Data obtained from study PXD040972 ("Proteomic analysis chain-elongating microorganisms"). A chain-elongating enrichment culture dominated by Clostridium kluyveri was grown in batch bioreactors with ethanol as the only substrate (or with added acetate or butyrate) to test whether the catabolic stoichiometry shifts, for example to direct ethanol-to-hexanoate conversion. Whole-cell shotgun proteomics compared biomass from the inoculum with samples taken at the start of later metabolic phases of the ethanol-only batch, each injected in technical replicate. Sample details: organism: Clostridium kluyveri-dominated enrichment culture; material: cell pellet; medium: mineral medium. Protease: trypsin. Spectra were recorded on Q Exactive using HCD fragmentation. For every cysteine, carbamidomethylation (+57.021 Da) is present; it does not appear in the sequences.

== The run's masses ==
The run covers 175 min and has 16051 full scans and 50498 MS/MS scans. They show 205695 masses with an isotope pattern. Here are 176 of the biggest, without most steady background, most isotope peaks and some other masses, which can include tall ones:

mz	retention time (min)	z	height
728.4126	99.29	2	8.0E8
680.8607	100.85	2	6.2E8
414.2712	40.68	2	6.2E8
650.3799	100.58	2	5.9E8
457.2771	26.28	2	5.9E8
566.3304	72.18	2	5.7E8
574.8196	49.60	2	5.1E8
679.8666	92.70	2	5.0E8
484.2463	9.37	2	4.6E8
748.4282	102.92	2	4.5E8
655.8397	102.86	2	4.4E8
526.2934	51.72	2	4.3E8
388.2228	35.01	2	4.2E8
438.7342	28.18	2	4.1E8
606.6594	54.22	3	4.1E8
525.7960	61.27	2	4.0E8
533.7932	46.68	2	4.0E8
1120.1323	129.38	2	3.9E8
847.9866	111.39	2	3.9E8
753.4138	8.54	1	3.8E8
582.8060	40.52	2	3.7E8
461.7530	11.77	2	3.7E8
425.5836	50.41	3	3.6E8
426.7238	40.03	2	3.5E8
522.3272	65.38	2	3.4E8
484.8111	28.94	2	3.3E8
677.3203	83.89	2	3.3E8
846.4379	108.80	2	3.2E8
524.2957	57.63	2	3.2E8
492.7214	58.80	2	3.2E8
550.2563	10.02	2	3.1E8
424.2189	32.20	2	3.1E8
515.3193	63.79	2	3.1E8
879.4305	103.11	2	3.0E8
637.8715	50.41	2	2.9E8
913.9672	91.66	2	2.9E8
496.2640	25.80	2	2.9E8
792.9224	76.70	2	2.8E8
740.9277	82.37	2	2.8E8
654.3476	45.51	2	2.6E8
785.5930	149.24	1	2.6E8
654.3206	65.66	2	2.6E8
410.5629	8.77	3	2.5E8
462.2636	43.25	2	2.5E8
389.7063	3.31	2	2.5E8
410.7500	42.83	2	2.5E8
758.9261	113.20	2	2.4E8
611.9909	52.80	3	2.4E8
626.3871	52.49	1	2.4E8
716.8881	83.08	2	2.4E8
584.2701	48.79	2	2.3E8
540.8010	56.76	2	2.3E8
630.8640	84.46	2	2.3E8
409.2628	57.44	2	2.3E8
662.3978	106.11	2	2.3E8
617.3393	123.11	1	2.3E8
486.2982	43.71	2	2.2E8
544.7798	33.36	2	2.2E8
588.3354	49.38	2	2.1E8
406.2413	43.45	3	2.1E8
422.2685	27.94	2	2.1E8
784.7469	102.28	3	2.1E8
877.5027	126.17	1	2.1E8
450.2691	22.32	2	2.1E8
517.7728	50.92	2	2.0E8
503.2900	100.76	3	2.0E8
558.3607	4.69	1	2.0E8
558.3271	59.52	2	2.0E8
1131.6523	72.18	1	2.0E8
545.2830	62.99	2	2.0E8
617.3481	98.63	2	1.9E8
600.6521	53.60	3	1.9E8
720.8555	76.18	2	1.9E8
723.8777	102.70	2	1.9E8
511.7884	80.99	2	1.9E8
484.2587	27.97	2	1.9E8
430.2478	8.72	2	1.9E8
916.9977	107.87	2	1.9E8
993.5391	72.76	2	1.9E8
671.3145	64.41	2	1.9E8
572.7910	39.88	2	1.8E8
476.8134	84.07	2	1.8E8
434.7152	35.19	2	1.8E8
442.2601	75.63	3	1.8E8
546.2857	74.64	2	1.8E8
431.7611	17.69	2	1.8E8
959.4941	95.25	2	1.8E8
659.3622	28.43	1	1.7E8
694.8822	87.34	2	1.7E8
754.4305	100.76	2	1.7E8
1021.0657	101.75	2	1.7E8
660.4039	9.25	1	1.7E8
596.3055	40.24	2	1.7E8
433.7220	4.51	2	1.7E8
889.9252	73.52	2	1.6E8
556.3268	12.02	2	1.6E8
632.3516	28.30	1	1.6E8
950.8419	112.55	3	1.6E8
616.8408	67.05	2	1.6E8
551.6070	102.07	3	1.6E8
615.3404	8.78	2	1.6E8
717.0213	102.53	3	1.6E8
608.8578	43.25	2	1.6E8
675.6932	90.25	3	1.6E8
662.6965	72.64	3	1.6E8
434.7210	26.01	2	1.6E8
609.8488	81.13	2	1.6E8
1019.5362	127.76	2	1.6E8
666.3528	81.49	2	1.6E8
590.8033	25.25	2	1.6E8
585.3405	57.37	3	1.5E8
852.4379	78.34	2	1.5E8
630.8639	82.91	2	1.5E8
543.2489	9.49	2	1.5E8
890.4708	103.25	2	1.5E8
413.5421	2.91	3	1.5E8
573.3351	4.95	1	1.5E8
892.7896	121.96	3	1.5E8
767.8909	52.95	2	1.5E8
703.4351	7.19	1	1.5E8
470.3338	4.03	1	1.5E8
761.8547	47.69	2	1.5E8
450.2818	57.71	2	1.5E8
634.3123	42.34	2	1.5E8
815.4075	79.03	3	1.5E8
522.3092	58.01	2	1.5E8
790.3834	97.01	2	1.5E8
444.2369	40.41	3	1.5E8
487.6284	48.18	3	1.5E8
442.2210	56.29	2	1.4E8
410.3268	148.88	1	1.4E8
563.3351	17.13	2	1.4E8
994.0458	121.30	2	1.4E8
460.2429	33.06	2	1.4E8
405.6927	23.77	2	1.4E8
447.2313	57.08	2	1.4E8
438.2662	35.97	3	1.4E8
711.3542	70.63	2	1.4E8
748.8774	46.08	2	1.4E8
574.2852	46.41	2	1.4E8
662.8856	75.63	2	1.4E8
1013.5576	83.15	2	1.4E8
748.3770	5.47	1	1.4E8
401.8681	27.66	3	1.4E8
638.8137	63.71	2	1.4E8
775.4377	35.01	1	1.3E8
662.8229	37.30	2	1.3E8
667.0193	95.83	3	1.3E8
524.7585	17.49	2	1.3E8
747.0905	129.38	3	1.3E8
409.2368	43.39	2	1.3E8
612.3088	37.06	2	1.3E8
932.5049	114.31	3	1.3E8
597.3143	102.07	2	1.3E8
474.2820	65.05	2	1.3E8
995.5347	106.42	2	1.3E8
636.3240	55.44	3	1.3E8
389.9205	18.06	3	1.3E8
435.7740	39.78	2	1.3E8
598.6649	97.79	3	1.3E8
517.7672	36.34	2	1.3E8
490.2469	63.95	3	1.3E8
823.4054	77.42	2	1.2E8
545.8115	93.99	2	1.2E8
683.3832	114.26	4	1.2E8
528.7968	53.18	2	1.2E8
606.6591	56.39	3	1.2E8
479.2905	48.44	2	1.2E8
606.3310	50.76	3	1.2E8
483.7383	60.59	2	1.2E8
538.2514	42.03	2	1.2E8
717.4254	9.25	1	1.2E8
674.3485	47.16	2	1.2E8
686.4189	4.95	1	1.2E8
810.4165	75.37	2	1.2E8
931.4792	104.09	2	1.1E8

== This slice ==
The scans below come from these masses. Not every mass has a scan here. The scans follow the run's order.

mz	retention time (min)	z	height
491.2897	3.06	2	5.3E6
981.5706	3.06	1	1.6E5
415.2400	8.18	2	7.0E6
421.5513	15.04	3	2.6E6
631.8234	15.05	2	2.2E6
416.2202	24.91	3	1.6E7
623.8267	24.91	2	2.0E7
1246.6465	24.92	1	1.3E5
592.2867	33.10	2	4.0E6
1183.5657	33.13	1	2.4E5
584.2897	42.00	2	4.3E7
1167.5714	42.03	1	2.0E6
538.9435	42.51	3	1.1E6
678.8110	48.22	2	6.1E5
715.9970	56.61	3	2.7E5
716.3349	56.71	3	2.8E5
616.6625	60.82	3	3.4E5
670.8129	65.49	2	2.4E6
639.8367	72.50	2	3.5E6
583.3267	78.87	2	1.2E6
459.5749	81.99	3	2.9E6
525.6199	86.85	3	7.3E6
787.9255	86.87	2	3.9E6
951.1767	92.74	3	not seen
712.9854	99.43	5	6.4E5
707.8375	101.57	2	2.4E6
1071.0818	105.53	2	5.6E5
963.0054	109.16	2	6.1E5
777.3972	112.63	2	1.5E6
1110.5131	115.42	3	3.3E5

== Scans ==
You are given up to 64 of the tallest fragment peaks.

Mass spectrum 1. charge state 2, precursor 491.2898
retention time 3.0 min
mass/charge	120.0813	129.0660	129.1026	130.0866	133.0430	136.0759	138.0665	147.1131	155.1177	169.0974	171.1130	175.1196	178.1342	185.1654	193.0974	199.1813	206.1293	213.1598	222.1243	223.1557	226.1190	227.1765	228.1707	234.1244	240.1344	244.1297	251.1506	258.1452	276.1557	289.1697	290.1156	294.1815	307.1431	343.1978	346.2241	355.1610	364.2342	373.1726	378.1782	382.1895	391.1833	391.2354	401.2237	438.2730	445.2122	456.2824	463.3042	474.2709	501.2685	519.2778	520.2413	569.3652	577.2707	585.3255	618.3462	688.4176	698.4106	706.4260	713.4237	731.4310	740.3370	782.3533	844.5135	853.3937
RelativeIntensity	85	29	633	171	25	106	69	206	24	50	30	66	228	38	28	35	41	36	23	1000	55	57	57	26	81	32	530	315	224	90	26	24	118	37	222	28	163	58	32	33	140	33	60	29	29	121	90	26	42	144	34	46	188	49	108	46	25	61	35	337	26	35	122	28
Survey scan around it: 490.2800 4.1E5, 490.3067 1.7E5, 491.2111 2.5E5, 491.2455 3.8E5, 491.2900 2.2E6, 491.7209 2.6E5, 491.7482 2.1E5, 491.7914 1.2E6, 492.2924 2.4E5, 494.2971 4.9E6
Peak assignments: 223.16: a2, 129.10: y1-H2O, 251.15: b2, 731.43: y6, 258.15: y2-H2O, 276.16: y2, 346.22: b3-H2O, 147.11: y1, 130.09: y1-NH3, 364.23: b3, 519.28: y4, 391.18: y3, 844.51: y7, 456.28: int IVKD, 618.35: y5, 463.30: b4, 706.43: b6, 373.17: y3-H2O, 228.17: int VK, 227.18: int II, 688.42: b6-H2O, 501.27: y4-H2O, 185.17: int IV-CO, 343.20: int VKD, 213.16: int IV, 199.18: int II-CO, 713.42: y6-H2O, 244.13: int KD
Match: HIIVKDEK
Confidence: firm
Competing matches: -

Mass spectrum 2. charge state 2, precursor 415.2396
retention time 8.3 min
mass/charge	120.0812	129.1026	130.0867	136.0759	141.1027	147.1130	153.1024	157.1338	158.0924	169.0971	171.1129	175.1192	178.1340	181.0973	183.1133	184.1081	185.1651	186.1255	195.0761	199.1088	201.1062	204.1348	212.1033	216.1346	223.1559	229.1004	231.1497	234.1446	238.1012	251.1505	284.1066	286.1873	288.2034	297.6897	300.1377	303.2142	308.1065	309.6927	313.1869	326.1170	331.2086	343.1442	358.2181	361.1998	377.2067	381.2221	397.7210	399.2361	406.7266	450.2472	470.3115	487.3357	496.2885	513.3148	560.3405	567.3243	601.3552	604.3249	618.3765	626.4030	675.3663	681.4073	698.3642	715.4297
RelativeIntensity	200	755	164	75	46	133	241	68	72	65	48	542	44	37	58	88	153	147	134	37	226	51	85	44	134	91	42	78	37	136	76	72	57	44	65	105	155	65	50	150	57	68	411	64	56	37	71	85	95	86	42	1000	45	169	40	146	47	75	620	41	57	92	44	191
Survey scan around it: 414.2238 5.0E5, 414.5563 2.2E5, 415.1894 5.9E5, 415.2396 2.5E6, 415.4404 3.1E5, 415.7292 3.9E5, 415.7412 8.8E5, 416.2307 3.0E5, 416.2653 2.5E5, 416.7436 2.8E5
Peak assignments: 487.34: y4, 618.38: y5, 175.12: y1, 358.22: y6^2, 201.11: int PM-CO, 715.43: y6, 326.12: b3-NH3, 195.08: b2-NH3, 303.21: y2, 406.73: precursor-NH3^2, 229.10: int PM, 184.11: a2, 212.10: b2, 286.19: y2-NH3, 158.09: y1-NH3, 343.14: b3, 300.14: int PMA, 309.69: y5^2, 601.36: y5-NH3, 470.31: y4-NH3
Match: NPMAIKR
Confidence: fair
Competing matches: -

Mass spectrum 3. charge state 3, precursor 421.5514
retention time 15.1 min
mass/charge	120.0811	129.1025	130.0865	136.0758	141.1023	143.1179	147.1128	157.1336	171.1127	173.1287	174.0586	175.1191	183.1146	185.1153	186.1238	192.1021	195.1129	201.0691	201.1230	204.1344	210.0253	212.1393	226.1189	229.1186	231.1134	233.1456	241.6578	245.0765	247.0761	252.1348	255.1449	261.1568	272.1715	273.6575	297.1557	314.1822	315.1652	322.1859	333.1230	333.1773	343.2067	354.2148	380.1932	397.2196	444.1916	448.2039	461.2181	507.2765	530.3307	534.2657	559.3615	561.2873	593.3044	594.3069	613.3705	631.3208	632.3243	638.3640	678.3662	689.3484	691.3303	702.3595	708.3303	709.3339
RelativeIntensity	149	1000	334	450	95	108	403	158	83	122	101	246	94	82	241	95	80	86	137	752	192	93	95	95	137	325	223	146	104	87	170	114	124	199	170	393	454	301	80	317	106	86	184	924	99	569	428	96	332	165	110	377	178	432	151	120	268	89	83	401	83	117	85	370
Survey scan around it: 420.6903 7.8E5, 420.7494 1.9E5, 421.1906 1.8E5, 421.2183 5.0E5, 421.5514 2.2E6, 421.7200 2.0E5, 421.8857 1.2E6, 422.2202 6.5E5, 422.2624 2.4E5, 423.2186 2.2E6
Peak assignments: 129.10: y1-H2O, 397.22: b4-CH4SO, 204.13: y2, 448.20: y4, 315.17: y3-H2O, 461.22: b4, 147.11: y1, 689.35: y7, 314.18: b3, 561.29: y5, 130.09: y1-NH3, 333.18: y3, 632.32: y6, 186.12: b2, 297.16: b3-NH3, 231.11: b4^2, 631.32: b6, 702.36: b7, 444.19: b4-NH3, 638.36: b7-CH4SO, 333.12: int GQM[Oxidation]
Match: KGQM[Oxidation]IGAIDEGK
Confidence: firm
Competing matches: -

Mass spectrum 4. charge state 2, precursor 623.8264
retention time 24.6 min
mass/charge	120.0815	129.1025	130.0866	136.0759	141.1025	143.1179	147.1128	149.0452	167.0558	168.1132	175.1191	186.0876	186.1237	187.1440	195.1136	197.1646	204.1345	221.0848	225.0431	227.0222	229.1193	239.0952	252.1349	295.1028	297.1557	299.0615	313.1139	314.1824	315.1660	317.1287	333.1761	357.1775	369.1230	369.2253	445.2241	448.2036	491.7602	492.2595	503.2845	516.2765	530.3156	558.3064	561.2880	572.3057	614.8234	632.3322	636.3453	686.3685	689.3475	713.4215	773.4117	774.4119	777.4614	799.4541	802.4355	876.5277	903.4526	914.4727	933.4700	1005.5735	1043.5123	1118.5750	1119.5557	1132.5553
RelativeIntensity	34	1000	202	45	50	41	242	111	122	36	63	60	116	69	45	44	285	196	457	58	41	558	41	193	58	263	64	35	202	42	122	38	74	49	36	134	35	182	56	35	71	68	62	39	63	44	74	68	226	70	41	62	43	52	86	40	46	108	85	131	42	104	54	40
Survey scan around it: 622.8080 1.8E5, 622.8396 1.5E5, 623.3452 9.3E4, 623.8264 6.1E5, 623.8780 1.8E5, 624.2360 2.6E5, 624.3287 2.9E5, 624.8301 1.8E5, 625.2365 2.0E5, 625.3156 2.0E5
Compared with scan 3, the neutral mass is about 15.99 Da lighter. The peaks in common include scan 3's b2, b3, y1, y2, y3, y4, y5 and y7. Shifted by that mass: that scan's b4 to 445.22, b7 to 686.37.
Peak assignments: 129.10: y1-H2O, 204.13: y2, 147.11: y1, 689.35: y7, 315.17: y3-H2O, 130.09: y1-NH3, 448.20: y4, 333.18: y3, 186.12: b2, 914.47: b9, 802.44: y8, 933.47: y9, 530.32: a5, 558.31: b5, 686.37: b7, 614.82: precursor-H2O^2, 561.29: y5, 297.16: b3-NH3, 799.45: b8, 317.13: int GQM, 1043.51: b10, 357.18: int GAID, 445.22: b4, 168.11: b2-H2O, 314.18: b3
Match: KGQMIGAIDEGK
Confidence: firm
Competing matches: -

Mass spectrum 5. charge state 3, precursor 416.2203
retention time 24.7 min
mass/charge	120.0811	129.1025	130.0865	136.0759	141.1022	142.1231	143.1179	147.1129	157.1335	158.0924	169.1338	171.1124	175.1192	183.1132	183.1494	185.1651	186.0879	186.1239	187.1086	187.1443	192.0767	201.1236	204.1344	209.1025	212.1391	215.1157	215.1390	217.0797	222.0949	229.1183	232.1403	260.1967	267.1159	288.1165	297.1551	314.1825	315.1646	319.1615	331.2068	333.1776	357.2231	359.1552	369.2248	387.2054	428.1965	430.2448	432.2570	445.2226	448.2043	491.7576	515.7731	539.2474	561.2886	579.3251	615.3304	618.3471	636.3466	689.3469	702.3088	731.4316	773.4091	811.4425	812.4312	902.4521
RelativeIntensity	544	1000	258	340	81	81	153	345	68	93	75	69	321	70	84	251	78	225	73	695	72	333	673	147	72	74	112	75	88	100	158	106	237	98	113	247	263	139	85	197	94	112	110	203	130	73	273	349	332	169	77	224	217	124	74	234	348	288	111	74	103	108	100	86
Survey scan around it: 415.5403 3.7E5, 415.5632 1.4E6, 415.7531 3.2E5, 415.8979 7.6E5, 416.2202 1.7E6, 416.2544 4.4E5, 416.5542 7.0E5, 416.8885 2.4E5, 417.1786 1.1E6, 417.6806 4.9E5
The same neutral mass as scan 4, at another charge and at about the same time. Shared peaks include scan 4's b3, b4, y1, y2, y3, y4, y5 and y7.
Peak assignments: 129.10: y1-H2O, 204.13: y2, 445.22: b4, 147.11: y1, 448.20: y4, 689.35: y7, 315.16: y3-H2O, 130.09: y1-NH3, 314.18: b3, 186.12: b2, 561.29: y5, 333.18: y3, 428.20: b4-NH3, 297.16: b3-NH3, 615.33: b6, 187.11: y2-NH3
Match: KGQMIGAIDEGK
Confidence: firm
Competing matches: -

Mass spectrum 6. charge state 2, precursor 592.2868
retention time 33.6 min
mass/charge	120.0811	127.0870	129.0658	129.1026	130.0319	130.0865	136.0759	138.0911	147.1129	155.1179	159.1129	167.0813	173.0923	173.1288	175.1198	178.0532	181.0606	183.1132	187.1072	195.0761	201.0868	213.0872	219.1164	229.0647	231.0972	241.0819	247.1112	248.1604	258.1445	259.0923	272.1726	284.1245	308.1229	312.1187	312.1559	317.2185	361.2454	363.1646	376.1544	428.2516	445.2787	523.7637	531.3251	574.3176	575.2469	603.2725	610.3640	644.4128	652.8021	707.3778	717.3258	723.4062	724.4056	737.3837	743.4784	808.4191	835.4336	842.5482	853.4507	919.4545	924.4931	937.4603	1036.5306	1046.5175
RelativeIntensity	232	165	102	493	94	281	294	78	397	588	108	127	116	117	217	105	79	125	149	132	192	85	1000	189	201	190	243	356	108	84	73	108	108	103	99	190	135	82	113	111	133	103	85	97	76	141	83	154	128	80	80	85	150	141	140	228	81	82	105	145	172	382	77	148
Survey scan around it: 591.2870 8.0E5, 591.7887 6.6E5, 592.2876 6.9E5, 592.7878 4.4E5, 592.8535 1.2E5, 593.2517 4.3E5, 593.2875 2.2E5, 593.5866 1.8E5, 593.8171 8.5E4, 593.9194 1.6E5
Peak assignments: 219.12: a2, 129.10: y1-H2O, 147.11: y1, 937.46: y8, 136.08: imm. Y, 130.09: y1-NH3, 247.11: b2, 808.42: y7, 317.22: y3, 919.45: y8-H2O, 737.38: y6, 445.28: y4, 183.11: b2-CH4SO, 376.15: b3, 428.25: y4-NH3, 312.16: b3-CH4SO, 574.32: y5, 1036.53: y9
Match: M[Oxidation]VEAYEQGLK
Confidence: firm
Competing matches: -

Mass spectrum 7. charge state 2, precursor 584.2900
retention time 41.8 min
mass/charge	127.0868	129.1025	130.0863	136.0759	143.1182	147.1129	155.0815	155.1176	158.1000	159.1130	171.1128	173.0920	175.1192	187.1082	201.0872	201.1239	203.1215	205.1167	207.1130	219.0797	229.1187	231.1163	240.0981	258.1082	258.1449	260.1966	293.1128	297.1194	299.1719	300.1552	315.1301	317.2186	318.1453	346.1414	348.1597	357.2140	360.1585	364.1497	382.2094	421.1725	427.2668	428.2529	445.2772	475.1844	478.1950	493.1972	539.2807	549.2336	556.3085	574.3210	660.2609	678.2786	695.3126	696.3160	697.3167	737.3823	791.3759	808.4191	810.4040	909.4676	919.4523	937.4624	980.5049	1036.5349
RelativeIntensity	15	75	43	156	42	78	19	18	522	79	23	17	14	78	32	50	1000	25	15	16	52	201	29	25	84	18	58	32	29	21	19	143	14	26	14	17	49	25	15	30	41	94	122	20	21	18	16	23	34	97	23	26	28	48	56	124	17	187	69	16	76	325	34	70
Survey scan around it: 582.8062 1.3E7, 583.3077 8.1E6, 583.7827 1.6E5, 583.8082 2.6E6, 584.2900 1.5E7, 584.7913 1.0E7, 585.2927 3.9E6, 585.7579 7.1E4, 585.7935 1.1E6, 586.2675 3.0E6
Against scan 6, the neutral mass is about 15.99 Da lighter. Shared peaks include scan 6's y1, y3, y4, y5, y6, y7, y8 and y9. Shifted by that mass: that scan's b2 to 231.12, b3 to 360.16.
Peak assignments: 203.12: a2, 937.46: y8, 231.12: b2, 808.42: y7, 136.08: imm. Y, 317.22: y3, 737.38: y6, 445.28: y4, 574.32: y5, 428.25: y4-NH3, 147.11: y1, 919.45: y8-H2O, 129.10: y1-H2O, 1036.53: y9, 293.11: int YE, 229.12: int VE, 201.12: int VE-CO, 360.16: b3, 130.09: y1-NH3, 143.12: int GL-CO, 427.27: y4-H2O, 556.31: y5-H2O, 201.09: int EA, 297.12: int EQG-H2O, 421.17: int YEQ, 240.10: int EQ-H2O, 299.17: int QGL, 346.14: int EAY-H2O, 364.15: int EAY, 258.11: int EQ, 171.11: int GL, 300.16: int VEA, 478.20: int YEQG, 315.13: int EQG, 260.20: y2, 173.09: int EA-CO
Match: MVEAYEQGLK
Confidence: firm
Competing matches: -

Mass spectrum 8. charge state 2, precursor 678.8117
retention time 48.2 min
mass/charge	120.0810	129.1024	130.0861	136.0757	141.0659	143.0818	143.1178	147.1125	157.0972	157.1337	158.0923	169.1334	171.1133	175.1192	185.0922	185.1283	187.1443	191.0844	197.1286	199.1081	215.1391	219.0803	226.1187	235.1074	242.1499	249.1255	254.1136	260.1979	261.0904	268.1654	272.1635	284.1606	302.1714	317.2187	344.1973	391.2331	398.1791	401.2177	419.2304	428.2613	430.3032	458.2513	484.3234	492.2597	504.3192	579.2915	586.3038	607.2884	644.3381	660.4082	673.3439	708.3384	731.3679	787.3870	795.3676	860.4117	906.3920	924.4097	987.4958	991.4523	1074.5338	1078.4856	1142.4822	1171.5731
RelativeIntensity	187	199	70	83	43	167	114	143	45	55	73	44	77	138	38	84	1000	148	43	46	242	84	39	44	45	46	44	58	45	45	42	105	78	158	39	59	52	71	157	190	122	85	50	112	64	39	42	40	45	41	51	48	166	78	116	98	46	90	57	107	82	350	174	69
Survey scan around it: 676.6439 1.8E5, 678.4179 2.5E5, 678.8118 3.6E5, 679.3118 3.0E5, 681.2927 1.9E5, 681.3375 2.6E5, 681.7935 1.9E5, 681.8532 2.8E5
Peak assignments: 187.14: a2, 1078.49: y10-CH4SO, 215.14: b2, 428.26: y4-CH4SO, 1142.48: y10, 731.37: y7-CH4SO, 175.12: y1, 795.37: y7, 492.26: y4, 991.45: y9-CH4SO, 284.16: b3-H2O, 860.41: y8-CH4SO, 924.41: y8, 302.17: b3, 158.09: y1-NH3, 708.34: y6, 906.39: y8-H2O, 644.34: y6-CH4SO, 197.13: b2-H2O, 607.29: y5
Match: TISMESTDGLM[Oxidation]R
Confidence: firm
Competing matches: -

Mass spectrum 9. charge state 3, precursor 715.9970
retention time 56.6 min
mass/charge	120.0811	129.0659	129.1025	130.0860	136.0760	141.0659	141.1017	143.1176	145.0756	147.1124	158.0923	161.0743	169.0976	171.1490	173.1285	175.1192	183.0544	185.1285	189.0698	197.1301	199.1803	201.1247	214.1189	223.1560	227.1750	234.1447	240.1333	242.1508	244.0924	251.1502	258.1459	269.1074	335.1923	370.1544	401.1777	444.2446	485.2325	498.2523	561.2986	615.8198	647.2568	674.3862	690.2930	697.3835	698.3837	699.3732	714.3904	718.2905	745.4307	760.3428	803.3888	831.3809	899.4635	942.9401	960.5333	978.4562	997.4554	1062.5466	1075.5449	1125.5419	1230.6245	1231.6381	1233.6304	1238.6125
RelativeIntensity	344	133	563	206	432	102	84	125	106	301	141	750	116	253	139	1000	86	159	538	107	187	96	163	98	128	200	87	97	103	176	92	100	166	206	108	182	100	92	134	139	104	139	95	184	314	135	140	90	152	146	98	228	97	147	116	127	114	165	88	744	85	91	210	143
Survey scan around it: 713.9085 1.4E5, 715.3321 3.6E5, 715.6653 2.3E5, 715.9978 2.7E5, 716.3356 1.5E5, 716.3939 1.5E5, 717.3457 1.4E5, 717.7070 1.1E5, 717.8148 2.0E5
Peak assignments: 161.07: a2, 1125.54: y10, 129.10: y1-H2O, 189.07: b2, 136.08: imm. Y, 147.11: y1, 130.09: y1-NH3, 370.15: int TMH, 234.14: y2, 335.19: y3, 942.94: y17^2, 1238.61: y11, 978.46: y18^2, 498.25: y4
Match: GMAGGYTMHLPEKDSAYTSK with an M+2 precursor
Confidence: good
Competing matches: -

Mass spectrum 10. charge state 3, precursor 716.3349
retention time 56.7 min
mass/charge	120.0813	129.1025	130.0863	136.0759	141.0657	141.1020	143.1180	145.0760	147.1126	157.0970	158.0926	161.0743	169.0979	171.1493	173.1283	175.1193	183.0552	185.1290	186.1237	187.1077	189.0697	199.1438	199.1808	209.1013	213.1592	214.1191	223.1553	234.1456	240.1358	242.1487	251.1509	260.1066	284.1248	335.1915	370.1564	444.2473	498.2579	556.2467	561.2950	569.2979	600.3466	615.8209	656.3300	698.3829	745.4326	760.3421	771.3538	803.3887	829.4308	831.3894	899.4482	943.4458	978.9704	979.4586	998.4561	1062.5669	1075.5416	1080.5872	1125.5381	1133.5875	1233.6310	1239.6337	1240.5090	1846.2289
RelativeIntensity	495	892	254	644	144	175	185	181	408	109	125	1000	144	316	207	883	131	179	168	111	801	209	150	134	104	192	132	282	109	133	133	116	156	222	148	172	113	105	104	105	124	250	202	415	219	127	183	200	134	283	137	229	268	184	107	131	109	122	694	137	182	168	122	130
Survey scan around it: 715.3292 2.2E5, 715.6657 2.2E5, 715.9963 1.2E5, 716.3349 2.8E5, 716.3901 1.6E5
Peak assignments: 161.07: a2, 129.10: y1-H2O, 189.07: b2, 1125.54: y10, 136.08: imm. Y, 147.11: y1, 234.15: y2, 130.09: y1-NH3, 335.19: y3, 656.33: y6, 771.35: y7, 370.16: int TMH, 899.45: y8, 260.11: b3, 498.26: y4, 569.30: y5
Match: GMAGGYTMHLPEKDSAYTSK with an M+3 precursor
Confidence: firm
Competing matches: -

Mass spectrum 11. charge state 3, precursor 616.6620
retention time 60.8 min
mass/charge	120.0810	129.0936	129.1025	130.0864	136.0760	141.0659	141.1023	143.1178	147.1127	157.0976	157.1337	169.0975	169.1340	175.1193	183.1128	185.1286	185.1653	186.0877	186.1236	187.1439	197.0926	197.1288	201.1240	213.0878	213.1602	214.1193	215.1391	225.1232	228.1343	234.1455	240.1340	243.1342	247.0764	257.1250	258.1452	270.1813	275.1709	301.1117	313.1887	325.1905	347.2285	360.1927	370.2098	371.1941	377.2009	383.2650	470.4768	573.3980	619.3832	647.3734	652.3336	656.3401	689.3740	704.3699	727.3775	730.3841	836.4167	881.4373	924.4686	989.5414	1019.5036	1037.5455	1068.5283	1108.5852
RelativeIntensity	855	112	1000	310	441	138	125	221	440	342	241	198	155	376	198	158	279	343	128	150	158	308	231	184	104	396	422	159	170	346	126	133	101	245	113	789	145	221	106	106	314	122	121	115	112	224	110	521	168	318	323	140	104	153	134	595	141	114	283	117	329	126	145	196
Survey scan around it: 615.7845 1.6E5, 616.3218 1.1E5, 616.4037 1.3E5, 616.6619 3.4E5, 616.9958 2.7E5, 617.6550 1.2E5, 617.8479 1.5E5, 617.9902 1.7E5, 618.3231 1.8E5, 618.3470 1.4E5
Peak assignments: -
Match: unknown

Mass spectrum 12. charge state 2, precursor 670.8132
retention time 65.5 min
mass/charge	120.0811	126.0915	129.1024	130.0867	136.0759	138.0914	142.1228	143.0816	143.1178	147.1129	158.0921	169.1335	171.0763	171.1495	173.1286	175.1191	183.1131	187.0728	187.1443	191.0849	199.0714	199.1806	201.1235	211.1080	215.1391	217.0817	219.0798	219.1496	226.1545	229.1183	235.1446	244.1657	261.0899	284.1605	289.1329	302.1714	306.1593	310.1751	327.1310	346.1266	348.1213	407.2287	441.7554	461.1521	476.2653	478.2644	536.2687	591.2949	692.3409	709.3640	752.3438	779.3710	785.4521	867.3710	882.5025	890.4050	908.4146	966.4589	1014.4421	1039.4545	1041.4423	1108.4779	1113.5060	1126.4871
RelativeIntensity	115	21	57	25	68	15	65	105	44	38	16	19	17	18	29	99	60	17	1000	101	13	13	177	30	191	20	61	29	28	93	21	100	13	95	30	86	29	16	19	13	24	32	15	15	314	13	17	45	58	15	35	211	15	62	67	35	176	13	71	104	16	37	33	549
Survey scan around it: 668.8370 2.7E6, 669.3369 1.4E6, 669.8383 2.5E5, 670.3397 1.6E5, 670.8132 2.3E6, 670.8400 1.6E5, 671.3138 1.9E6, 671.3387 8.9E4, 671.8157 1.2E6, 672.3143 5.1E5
Against scan 8, the neutral mass is about 16.00 Da lighter. The peaks in common include that scan's b2, b3 and y1. Moved by the same mass: that scan's y4 to 476.27, y5 to 591.29, y6 to 692.34, y7 to 779.37, y8 to 908.41.
Peak assignments: 187.14: a2, 1126.49: y10, 476.27: y4, 779.37: y7, 215.14: b2, 201.12: int IS, 908.41: y8, 1039.45: y9, 191.08: int SM-CO, 175.12: y1, 284.16: b3-H2O, 302.17: b3, 219.08: int SM, 183.11: int IS-H2O, 692.34: y6, 591.29: y5, 1108.48: y10-H2O, 890.41: y8-H2O, 289.13: y2-NH3, 173.13: int IS-CO, 306.16: y2, 348.12: int SME, 217.08: int ES, 158.09: y1-NH3, 199.07: int ES-H2O, 261.09: int ME
Match: TISMESTDGLMR
Confidence: firm
Competing matches: -

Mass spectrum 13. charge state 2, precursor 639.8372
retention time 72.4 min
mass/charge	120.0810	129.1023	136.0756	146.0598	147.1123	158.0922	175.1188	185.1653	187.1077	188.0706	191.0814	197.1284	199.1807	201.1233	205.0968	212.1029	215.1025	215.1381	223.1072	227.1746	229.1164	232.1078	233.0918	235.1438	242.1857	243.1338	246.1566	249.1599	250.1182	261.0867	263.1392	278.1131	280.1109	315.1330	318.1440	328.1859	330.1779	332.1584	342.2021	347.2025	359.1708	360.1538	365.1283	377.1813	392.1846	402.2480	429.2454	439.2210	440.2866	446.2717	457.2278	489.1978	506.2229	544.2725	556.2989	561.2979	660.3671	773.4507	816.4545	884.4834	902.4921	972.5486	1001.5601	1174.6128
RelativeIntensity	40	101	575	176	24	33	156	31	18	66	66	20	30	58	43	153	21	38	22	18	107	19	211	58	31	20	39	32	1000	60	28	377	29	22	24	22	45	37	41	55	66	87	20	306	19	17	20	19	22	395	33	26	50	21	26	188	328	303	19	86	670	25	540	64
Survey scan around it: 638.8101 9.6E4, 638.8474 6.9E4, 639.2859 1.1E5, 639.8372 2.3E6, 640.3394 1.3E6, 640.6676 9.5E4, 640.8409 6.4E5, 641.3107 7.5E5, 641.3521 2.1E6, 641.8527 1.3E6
Peak assignments: 250.12: a2, 902.49: y8, 136.08: imm. Y, 1001.56: y9, 446.27: y4, 278.11: b2, 660.37: y6, 377.18: b3, 773.45: y7, 561.30: y5, 175.12: y1, 229.12: int VE, 360.15: b3-NH3, 884.48: y8-H2O, 359.17: b3-H2O, 261.09: b2-NH3, 235.14: int YV-CO, 201.12: int VT, 347.20: y3, 506.22: b4, 330.18: y3-NH3, 342.20: int VEI, 246.16: y2, 215.14: int EI-CO, 158.09: y1-NH3, 457.23: int EIVD, 263.14: int YV, 489.20: b4-NH3, 328.19: int IVD, 215.10: int VD, 544.27: y5-NH3, 243.13: int EI, 429.25: y4-NH3, 187.11: int VD-CO
Match: NYVEIVDVTAR
Confidence: firm
Competing matches: -

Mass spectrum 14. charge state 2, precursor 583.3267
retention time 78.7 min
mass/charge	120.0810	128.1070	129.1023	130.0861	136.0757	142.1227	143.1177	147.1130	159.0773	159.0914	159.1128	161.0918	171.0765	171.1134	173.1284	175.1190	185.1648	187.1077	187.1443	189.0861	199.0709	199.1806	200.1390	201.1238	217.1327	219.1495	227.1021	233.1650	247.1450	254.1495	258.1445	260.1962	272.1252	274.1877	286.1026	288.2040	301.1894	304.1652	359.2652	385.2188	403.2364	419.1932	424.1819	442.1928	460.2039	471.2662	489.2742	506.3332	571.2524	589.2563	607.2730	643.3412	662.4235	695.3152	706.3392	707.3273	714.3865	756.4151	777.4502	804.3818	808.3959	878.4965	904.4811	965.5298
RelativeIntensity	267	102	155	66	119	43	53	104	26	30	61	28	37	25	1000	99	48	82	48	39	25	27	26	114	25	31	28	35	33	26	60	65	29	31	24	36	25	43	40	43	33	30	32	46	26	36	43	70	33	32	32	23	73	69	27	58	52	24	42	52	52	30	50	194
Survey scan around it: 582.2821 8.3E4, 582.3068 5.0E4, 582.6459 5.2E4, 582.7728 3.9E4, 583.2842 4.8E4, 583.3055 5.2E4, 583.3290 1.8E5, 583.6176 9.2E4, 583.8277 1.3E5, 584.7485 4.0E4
Peak assignments: 173.13: a2, 120.08: imm. F, 965.53: y9, 129.10: y1-H2O, 201.12: b2, 147.11: y1, 662.42: y6, 506.33: y4, 130.09: y1-NH3, 260.20: y2, 304.17: int GVF, 777.45: y7, 359.27: y3, 189.09: int ST, 171.08: int ST-H2O, 403.24: int GVFV, 247.15: int VF, 219.15: int VF-CO, 419.19: int DGVF, 878.50: y8, 272.13: int DGV, 161.09: int ST-CO
Match: SISTDGVFVLK
Confidence: firm
Competing matches: -

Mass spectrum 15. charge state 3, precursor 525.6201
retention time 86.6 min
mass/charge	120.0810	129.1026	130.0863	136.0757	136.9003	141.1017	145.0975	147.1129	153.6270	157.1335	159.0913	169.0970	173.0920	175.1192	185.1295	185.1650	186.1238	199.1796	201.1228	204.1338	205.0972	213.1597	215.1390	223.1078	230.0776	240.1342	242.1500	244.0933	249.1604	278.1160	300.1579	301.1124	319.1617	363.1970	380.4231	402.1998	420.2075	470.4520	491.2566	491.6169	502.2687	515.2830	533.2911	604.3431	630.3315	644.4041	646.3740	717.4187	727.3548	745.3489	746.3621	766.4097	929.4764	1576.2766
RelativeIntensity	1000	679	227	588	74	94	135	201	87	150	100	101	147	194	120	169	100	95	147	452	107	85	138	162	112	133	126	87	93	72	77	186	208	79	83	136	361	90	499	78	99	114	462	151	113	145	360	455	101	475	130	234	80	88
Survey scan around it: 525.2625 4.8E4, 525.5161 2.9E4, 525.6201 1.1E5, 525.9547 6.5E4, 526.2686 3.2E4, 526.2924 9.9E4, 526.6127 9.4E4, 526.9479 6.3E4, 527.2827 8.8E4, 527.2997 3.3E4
Peak assignments: 129.10: y1-H2O, 745.35: b6, 533.29: y5, 717.42: y7, 204.13: y2, 420.21: y4, 646.37: y6, 130.09: y1-NH3, 319.16: y3, 147.11: y1, 402.20: y4-H2O, 240.13: b2-H2O, 515.28: y5-H2O, 630.33: b5, 186.12: y2-H2O, 502.27: b4, 929.48: b8
Match: KEMLQDIAILTDGK
Confidence: firm
Competing matches: -

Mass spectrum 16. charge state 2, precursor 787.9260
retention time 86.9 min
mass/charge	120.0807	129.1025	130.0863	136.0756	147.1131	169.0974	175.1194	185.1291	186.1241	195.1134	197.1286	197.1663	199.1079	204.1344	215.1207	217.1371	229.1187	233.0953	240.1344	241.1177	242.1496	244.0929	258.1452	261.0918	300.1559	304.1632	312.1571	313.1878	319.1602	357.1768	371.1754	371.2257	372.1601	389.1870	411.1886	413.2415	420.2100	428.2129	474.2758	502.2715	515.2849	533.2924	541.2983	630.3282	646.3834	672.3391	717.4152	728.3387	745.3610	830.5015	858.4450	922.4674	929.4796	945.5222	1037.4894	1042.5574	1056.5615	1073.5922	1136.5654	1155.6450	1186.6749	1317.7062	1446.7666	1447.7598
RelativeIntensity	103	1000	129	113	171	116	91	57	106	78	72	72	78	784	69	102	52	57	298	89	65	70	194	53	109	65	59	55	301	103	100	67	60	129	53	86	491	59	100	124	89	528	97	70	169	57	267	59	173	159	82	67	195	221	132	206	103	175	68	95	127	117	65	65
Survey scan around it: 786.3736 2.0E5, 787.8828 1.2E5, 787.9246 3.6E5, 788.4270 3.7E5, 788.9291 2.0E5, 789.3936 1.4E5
Same neutral mass as scan 15, at another charge and at about the same time. Recurring here: that scan's b8, y1, y2, y3, y4, y5, y6 and y7.
Peak assignments: 129.10: y1-H2O, 204.13: y2, 533.29: y5, 420.21: y4, 319.16: y3, 240.13: b2-H2O, 717.42: y7, 945.52: y9, 1042.56: b9, 929.48: b8, 258.15: b2, 1073.59: y10, 745.36: b6, 147.11: y1, 646.38: y6, 830.50: y8, 389.19: b3, 130.09: y1-NH3, 1186.67: y11, 502.27: b4, 1317.71: y12, 300.16: int DIA, 186.12: y2-H2O, 357.18: int LQD, 1056.56: y10-NH3, 474.28: a4, 371.18: b3-H2O, 1155.65: b10, 515.28: y5-H2O, 241.12: b2-NH3, 413.24: int DIAI, 858.45: b7, 630.33: b5, 244.09: int QD, 242.15: int LQ, 1447.76: y13 isotope, 1446.77: y13, 372.16: b3-NH3, 428.21: int QDIA, 728.34: b6-NH3, 233.10: int EM-CO, 185.13: int IA, 261.09: int EM, 229.12: int DI
Match: KEMLQDIAILTDGK
Confidence: firm
Competing matches: -

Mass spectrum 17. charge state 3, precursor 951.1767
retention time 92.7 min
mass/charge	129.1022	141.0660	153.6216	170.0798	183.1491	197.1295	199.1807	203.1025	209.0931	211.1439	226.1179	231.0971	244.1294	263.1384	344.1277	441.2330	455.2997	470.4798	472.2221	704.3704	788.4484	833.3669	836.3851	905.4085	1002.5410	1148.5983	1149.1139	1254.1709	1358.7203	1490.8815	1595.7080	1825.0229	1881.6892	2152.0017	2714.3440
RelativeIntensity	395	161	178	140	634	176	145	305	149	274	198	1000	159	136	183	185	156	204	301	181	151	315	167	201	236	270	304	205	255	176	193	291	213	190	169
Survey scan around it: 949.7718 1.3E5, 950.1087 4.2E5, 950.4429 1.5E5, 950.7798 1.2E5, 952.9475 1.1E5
Peak assignments: 231.10: b2, 129.10: y1-H2O, 203.10: a2, 1149.11: y20^2, 472.22: int PMDK, 1002.54: y8, 1254.17: y22^2, 226.12: int VGS-H2O, 441.23: b4, 344.13: int PMD, 704.37: b13^2, 244.13: int VGS
Match: TEIPIPMDKPQ[Deamidated]VGSILQYDVNVHKK with an M+1 precursor
Confidence: tentative
Competing matches: TEIPIPMDKPQVGSILQ[Deamidated]YDVNVHKK with an M+1 precursor [speculative]; TEIPIPMDKPQVGSILQYDVNVHKK with an M+2 precursor [speculative]; TEIPIPMDKPQVGSILQYDVN[Deamidated]VHKK with an M+1 precursor [speculative]
Either deamidation, or the instrument picked a heavier isotope.

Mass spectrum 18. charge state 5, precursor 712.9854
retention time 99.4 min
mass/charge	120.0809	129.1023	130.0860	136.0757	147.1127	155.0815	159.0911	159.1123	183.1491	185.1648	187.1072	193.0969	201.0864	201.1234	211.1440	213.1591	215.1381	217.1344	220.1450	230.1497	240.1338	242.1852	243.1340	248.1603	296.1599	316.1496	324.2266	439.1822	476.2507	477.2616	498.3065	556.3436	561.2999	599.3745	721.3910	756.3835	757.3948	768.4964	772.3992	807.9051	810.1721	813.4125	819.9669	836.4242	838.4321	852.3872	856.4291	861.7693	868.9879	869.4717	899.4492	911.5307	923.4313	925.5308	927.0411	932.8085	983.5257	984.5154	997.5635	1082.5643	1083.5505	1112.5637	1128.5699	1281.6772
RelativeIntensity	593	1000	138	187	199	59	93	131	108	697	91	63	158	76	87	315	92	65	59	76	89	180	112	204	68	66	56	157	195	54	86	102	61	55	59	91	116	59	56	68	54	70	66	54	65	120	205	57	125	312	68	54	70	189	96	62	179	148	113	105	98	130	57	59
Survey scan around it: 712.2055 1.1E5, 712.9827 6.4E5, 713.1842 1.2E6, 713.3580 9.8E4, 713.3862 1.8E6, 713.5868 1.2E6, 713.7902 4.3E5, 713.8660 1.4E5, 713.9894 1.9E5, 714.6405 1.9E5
Peak assignments: 129.10: y1-H2O, 185.16: a2, 120.08: imm. F, 213.16: b2, 869.47: y7, 856.43: y14^2, 248.16: y2, 147.11: y1, 925.53: b17^2, 242.19: int LK, 439.18: int PPED, 130.09: y1-NH3, 868.99: b16^2, 997.56: y8, 243.13: int IE, 183.15: int PL-CO, 215.14: int LT, 756.38: y6, 211.14: int PL, 498.31: y4, 230.15: y2-H2O, 807.91: y13^2, 899.45: y23^3, 768.50: b7, 155.08: int PG, 861.77: y22^3
Match: LVLKGEKPLDGRPGEFLPPEDFEKIEEHLTK
Confidence: good
Competing matches: -

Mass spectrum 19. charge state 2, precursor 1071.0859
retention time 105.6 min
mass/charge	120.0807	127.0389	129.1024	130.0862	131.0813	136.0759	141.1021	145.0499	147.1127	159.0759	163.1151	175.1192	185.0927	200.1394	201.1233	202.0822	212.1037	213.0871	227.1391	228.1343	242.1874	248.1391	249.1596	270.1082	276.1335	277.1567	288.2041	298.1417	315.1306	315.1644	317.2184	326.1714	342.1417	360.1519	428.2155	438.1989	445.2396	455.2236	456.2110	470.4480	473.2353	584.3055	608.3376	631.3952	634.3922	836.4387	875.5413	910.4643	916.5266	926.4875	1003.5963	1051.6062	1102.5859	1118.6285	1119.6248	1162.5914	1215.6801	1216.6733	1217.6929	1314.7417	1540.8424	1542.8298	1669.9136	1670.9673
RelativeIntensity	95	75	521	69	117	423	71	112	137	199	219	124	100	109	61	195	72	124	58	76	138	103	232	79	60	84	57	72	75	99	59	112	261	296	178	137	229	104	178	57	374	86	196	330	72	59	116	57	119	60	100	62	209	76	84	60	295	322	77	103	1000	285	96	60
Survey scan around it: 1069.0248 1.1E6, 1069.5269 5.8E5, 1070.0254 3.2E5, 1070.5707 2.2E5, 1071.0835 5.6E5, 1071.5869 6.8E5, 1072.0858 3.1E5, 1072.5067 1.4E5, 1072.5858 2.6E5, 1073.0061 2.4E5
Peak assignments: 1540.84: y14, 473.24: b5, 631.40: y5, 1216.67: y11 isotope, 360.15: b4, 1215.68: y11, 342.14: b4-H2O, 445.24: a5, 1102.59: y10, 159.08: b2, 608.34: y11^2, 202.08: int SN, 456.21: b5-NH3, 242.19: int LK, 175.12: y1, 916.53: y8, 131.08: a2, 326.17: int PEV, 200.14: int NL-CO, 455.22: b5-H2O, 1314.74: y12, 315.16: int SNL, 584.31: b6-NH3, 228.13: int NL, 926.49: b9
Match: SASNLKPEVLGEGLDIMIVR
Confidence: firm
Competing matches: -

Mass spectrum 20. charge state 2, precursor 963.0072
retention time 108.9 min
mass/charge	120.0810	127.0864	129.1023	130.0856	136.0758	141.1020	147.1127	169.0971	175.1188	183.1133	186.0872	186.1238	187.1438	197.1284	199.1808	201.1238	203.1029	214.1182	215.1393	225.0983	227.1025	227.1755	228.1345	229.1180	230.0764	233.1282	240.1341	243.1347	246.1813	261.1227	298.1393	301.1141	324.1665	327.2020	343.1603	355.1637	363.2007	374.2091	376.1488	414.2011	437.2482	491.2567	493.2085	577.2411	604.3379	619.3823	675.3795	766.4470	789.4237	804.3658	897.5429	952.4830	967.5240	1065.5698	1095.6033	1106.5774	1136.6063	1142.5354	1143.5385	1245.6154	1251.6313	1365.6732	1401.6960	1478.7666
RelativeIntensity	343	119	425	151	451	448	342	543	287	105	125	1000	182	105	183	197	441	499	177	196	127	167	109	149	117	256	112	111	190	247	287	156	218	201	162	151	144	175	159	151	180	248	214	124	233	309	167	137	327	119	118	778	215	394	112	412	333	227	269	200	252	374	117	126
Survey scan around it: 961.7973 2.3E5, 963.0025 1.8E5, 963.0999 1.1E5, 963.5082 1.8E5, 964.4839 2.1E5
Peak assignments: 136.08: imm. Y, 129.10: y1-H2O, 120.08: imm. F, 147.11: y1, 619.38: y5, 1143.54: b11-NH3 isotope, 1142.54: b11-NH3, 967.52: y8, 1245.62: y10, 246.18: y2, 199.18: a2, 227.18: b2, 130.09: y1-NH3, 766.45: y6, 1401.70: y12
Match: LLPAEGVDYSNFPYLVK
Confidence: good
Competing matches: -

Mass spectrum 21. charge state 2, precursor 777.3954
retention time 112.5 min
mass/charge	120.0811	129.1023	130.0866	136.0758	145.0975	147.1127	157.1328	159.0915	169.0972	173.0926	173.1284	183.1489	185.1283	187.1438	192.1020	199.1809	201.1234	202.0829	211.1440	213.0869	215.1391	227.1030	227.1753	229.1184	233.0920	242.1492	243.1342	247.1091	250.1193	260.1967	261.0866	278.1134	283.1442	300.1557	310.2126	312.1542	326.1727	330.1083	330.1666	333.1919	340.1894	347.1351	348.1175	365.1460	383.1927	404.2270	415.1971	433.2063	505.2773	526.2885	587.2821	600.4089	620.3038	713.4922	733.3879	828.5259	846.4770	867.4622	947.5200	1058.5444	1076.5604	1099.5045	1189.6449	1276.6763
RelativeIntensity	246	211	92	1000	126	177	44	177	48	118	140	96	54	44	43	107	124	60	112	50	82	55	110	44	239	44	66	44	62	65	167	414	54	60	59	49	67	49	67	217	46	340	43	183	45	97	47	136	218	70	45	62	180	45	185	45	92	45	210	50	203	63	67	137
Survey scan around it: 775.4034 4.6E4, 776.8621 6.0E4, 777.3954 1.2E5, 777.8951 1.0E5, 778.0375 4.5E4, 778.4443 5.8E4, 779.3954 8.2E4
Peak assignments: 136.08: imm. Y, 278.11: b2, 347.14: b3-H2O, 505.28: y4, 333.19: y2, 129.10: y1-H2O, 947.52: y8, 1076.56: y9, 733.39: y6, 365.15: b3, 620.30: y5, 147.11: y1, 159.09: imm. W, 261.09: b2-NH3, 173.13: int SL-CO, 1276.68: y11, 145.10: int TA-CO, 201.12: int SL, 173.09: int TA, 227.18: int II, 199.18: int II-CO, 404.23: y3, 846.48: y7, 130.09: y1-NH3, 215.14: int TI, 1189.64: y10, 330.17: int SLE, 243.13: int LE, 250.12: a2, 202.08: int NS, 1058.54: y9-H2O, 312.15: int SLE-H2O, 229.12: int ID, 187.14: int TI-CO, 348.12: b3-NH3
Match: YNSLETIIDTAWK
Confidence: firm
Competing matches: -

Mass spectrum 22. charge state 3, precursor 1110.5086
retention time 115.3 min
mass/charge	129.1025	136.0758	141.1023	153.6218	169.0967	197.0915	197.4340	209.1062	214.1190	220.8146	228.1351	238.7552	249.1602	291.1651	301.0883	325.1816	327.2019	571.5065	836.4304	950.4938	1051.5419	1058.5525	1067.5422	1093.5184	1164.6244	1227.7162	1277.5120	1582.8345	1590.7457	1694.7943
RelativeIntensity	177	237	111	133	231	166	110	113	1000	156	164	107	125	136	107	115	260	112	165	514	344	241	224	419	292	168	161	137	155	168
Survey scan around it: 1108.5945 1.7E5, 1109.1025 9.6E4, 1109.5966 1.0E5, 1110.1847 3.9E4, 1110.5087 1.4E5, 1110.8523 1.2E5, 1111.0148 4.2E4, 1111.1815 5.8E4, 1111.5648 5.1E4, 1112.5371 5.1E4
Peak assignments: 214.12: b2, 950.49: y9, 1051.54: y10, 1164.62: y11, 327.20: b3, 136.08: imm. Y, 129.10: y1-H2O, 197.09: b2-NH3, 228.14: int NI, 291.17: y3
Match: VNIYDDDAYN[Deamidated]ESHVEDWVITPFNTSLSGK
Confidence: tentative
Competing matches: VNIYDDDAYNESHVEDWVITPFNTSLSGK with an M+1 precursor [speculative]
Either deamidation, or the instrument picked a heavier isotope.

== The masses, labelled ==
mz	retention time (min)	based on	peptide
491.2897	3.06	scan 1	HIIVKDEK
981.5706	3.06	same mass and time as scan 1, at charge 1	HIIVKDEK
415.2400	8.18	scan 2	NPMAIKR (uncertain)
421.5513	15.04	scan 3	KGQM[Oxidation]IGAIDEGK
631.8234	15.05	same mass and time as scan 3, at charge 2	KGQM[Oxidation]IGAIDEGK
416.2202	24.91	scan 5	KGQMIGAIDEGK
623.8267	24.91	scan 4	KGQMIGAIDEGK
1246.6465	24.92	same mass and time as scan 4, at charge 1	KGQMIGAIDEGK
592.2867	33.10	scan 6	M[Oxidation]VEAYEQGLK
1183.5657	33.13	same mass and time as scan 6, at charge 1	M[Oxidation]VEAYEQGLK
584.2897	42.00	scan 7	MVEAYEQGLK
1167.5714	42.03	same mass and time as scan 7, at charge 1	MVEAYEQGLK
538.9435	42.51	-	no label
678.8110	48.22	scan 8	TISMESTDGLM[Oxidation]R
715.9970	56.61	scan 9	GMAGGYTMHLPEKDSAYTSK with an M+2 precursor
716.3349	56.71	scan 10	GMAGGYTMHLPEKDSAYTSK with an M+3 precursor
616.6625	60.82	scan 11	no label
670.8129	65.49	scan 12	TISMESTDGLMR
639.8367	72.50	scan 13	NYVEIVDVTAR
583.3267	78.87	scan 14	SISTDGVFVLK
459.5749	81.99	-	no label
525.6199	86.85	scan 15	KEMLQDIAILTDGK
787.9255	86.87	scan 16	KEMLQDIAILTDGK
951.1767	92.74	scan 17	TEIPIPMDKPQ[Deamidated]VGSILQYDVNVHKK with an M+1 precursor (uncertain)
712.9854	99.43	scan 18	LVLKGEKPLDGRPGEFLPPEDFEKIEEHLTK
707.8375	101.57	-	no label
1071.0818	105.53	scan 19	SASNLKPEVLGEGLDIMIVR
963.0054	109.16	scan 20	LLPAEGVDYSNFPYLVK
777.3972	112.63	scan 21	YNSLETIIDTAWK
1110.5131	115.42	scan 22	VNIYDDDAYN[Deamidated]ESHVEDWVITPFNTSLSGK (only a guess)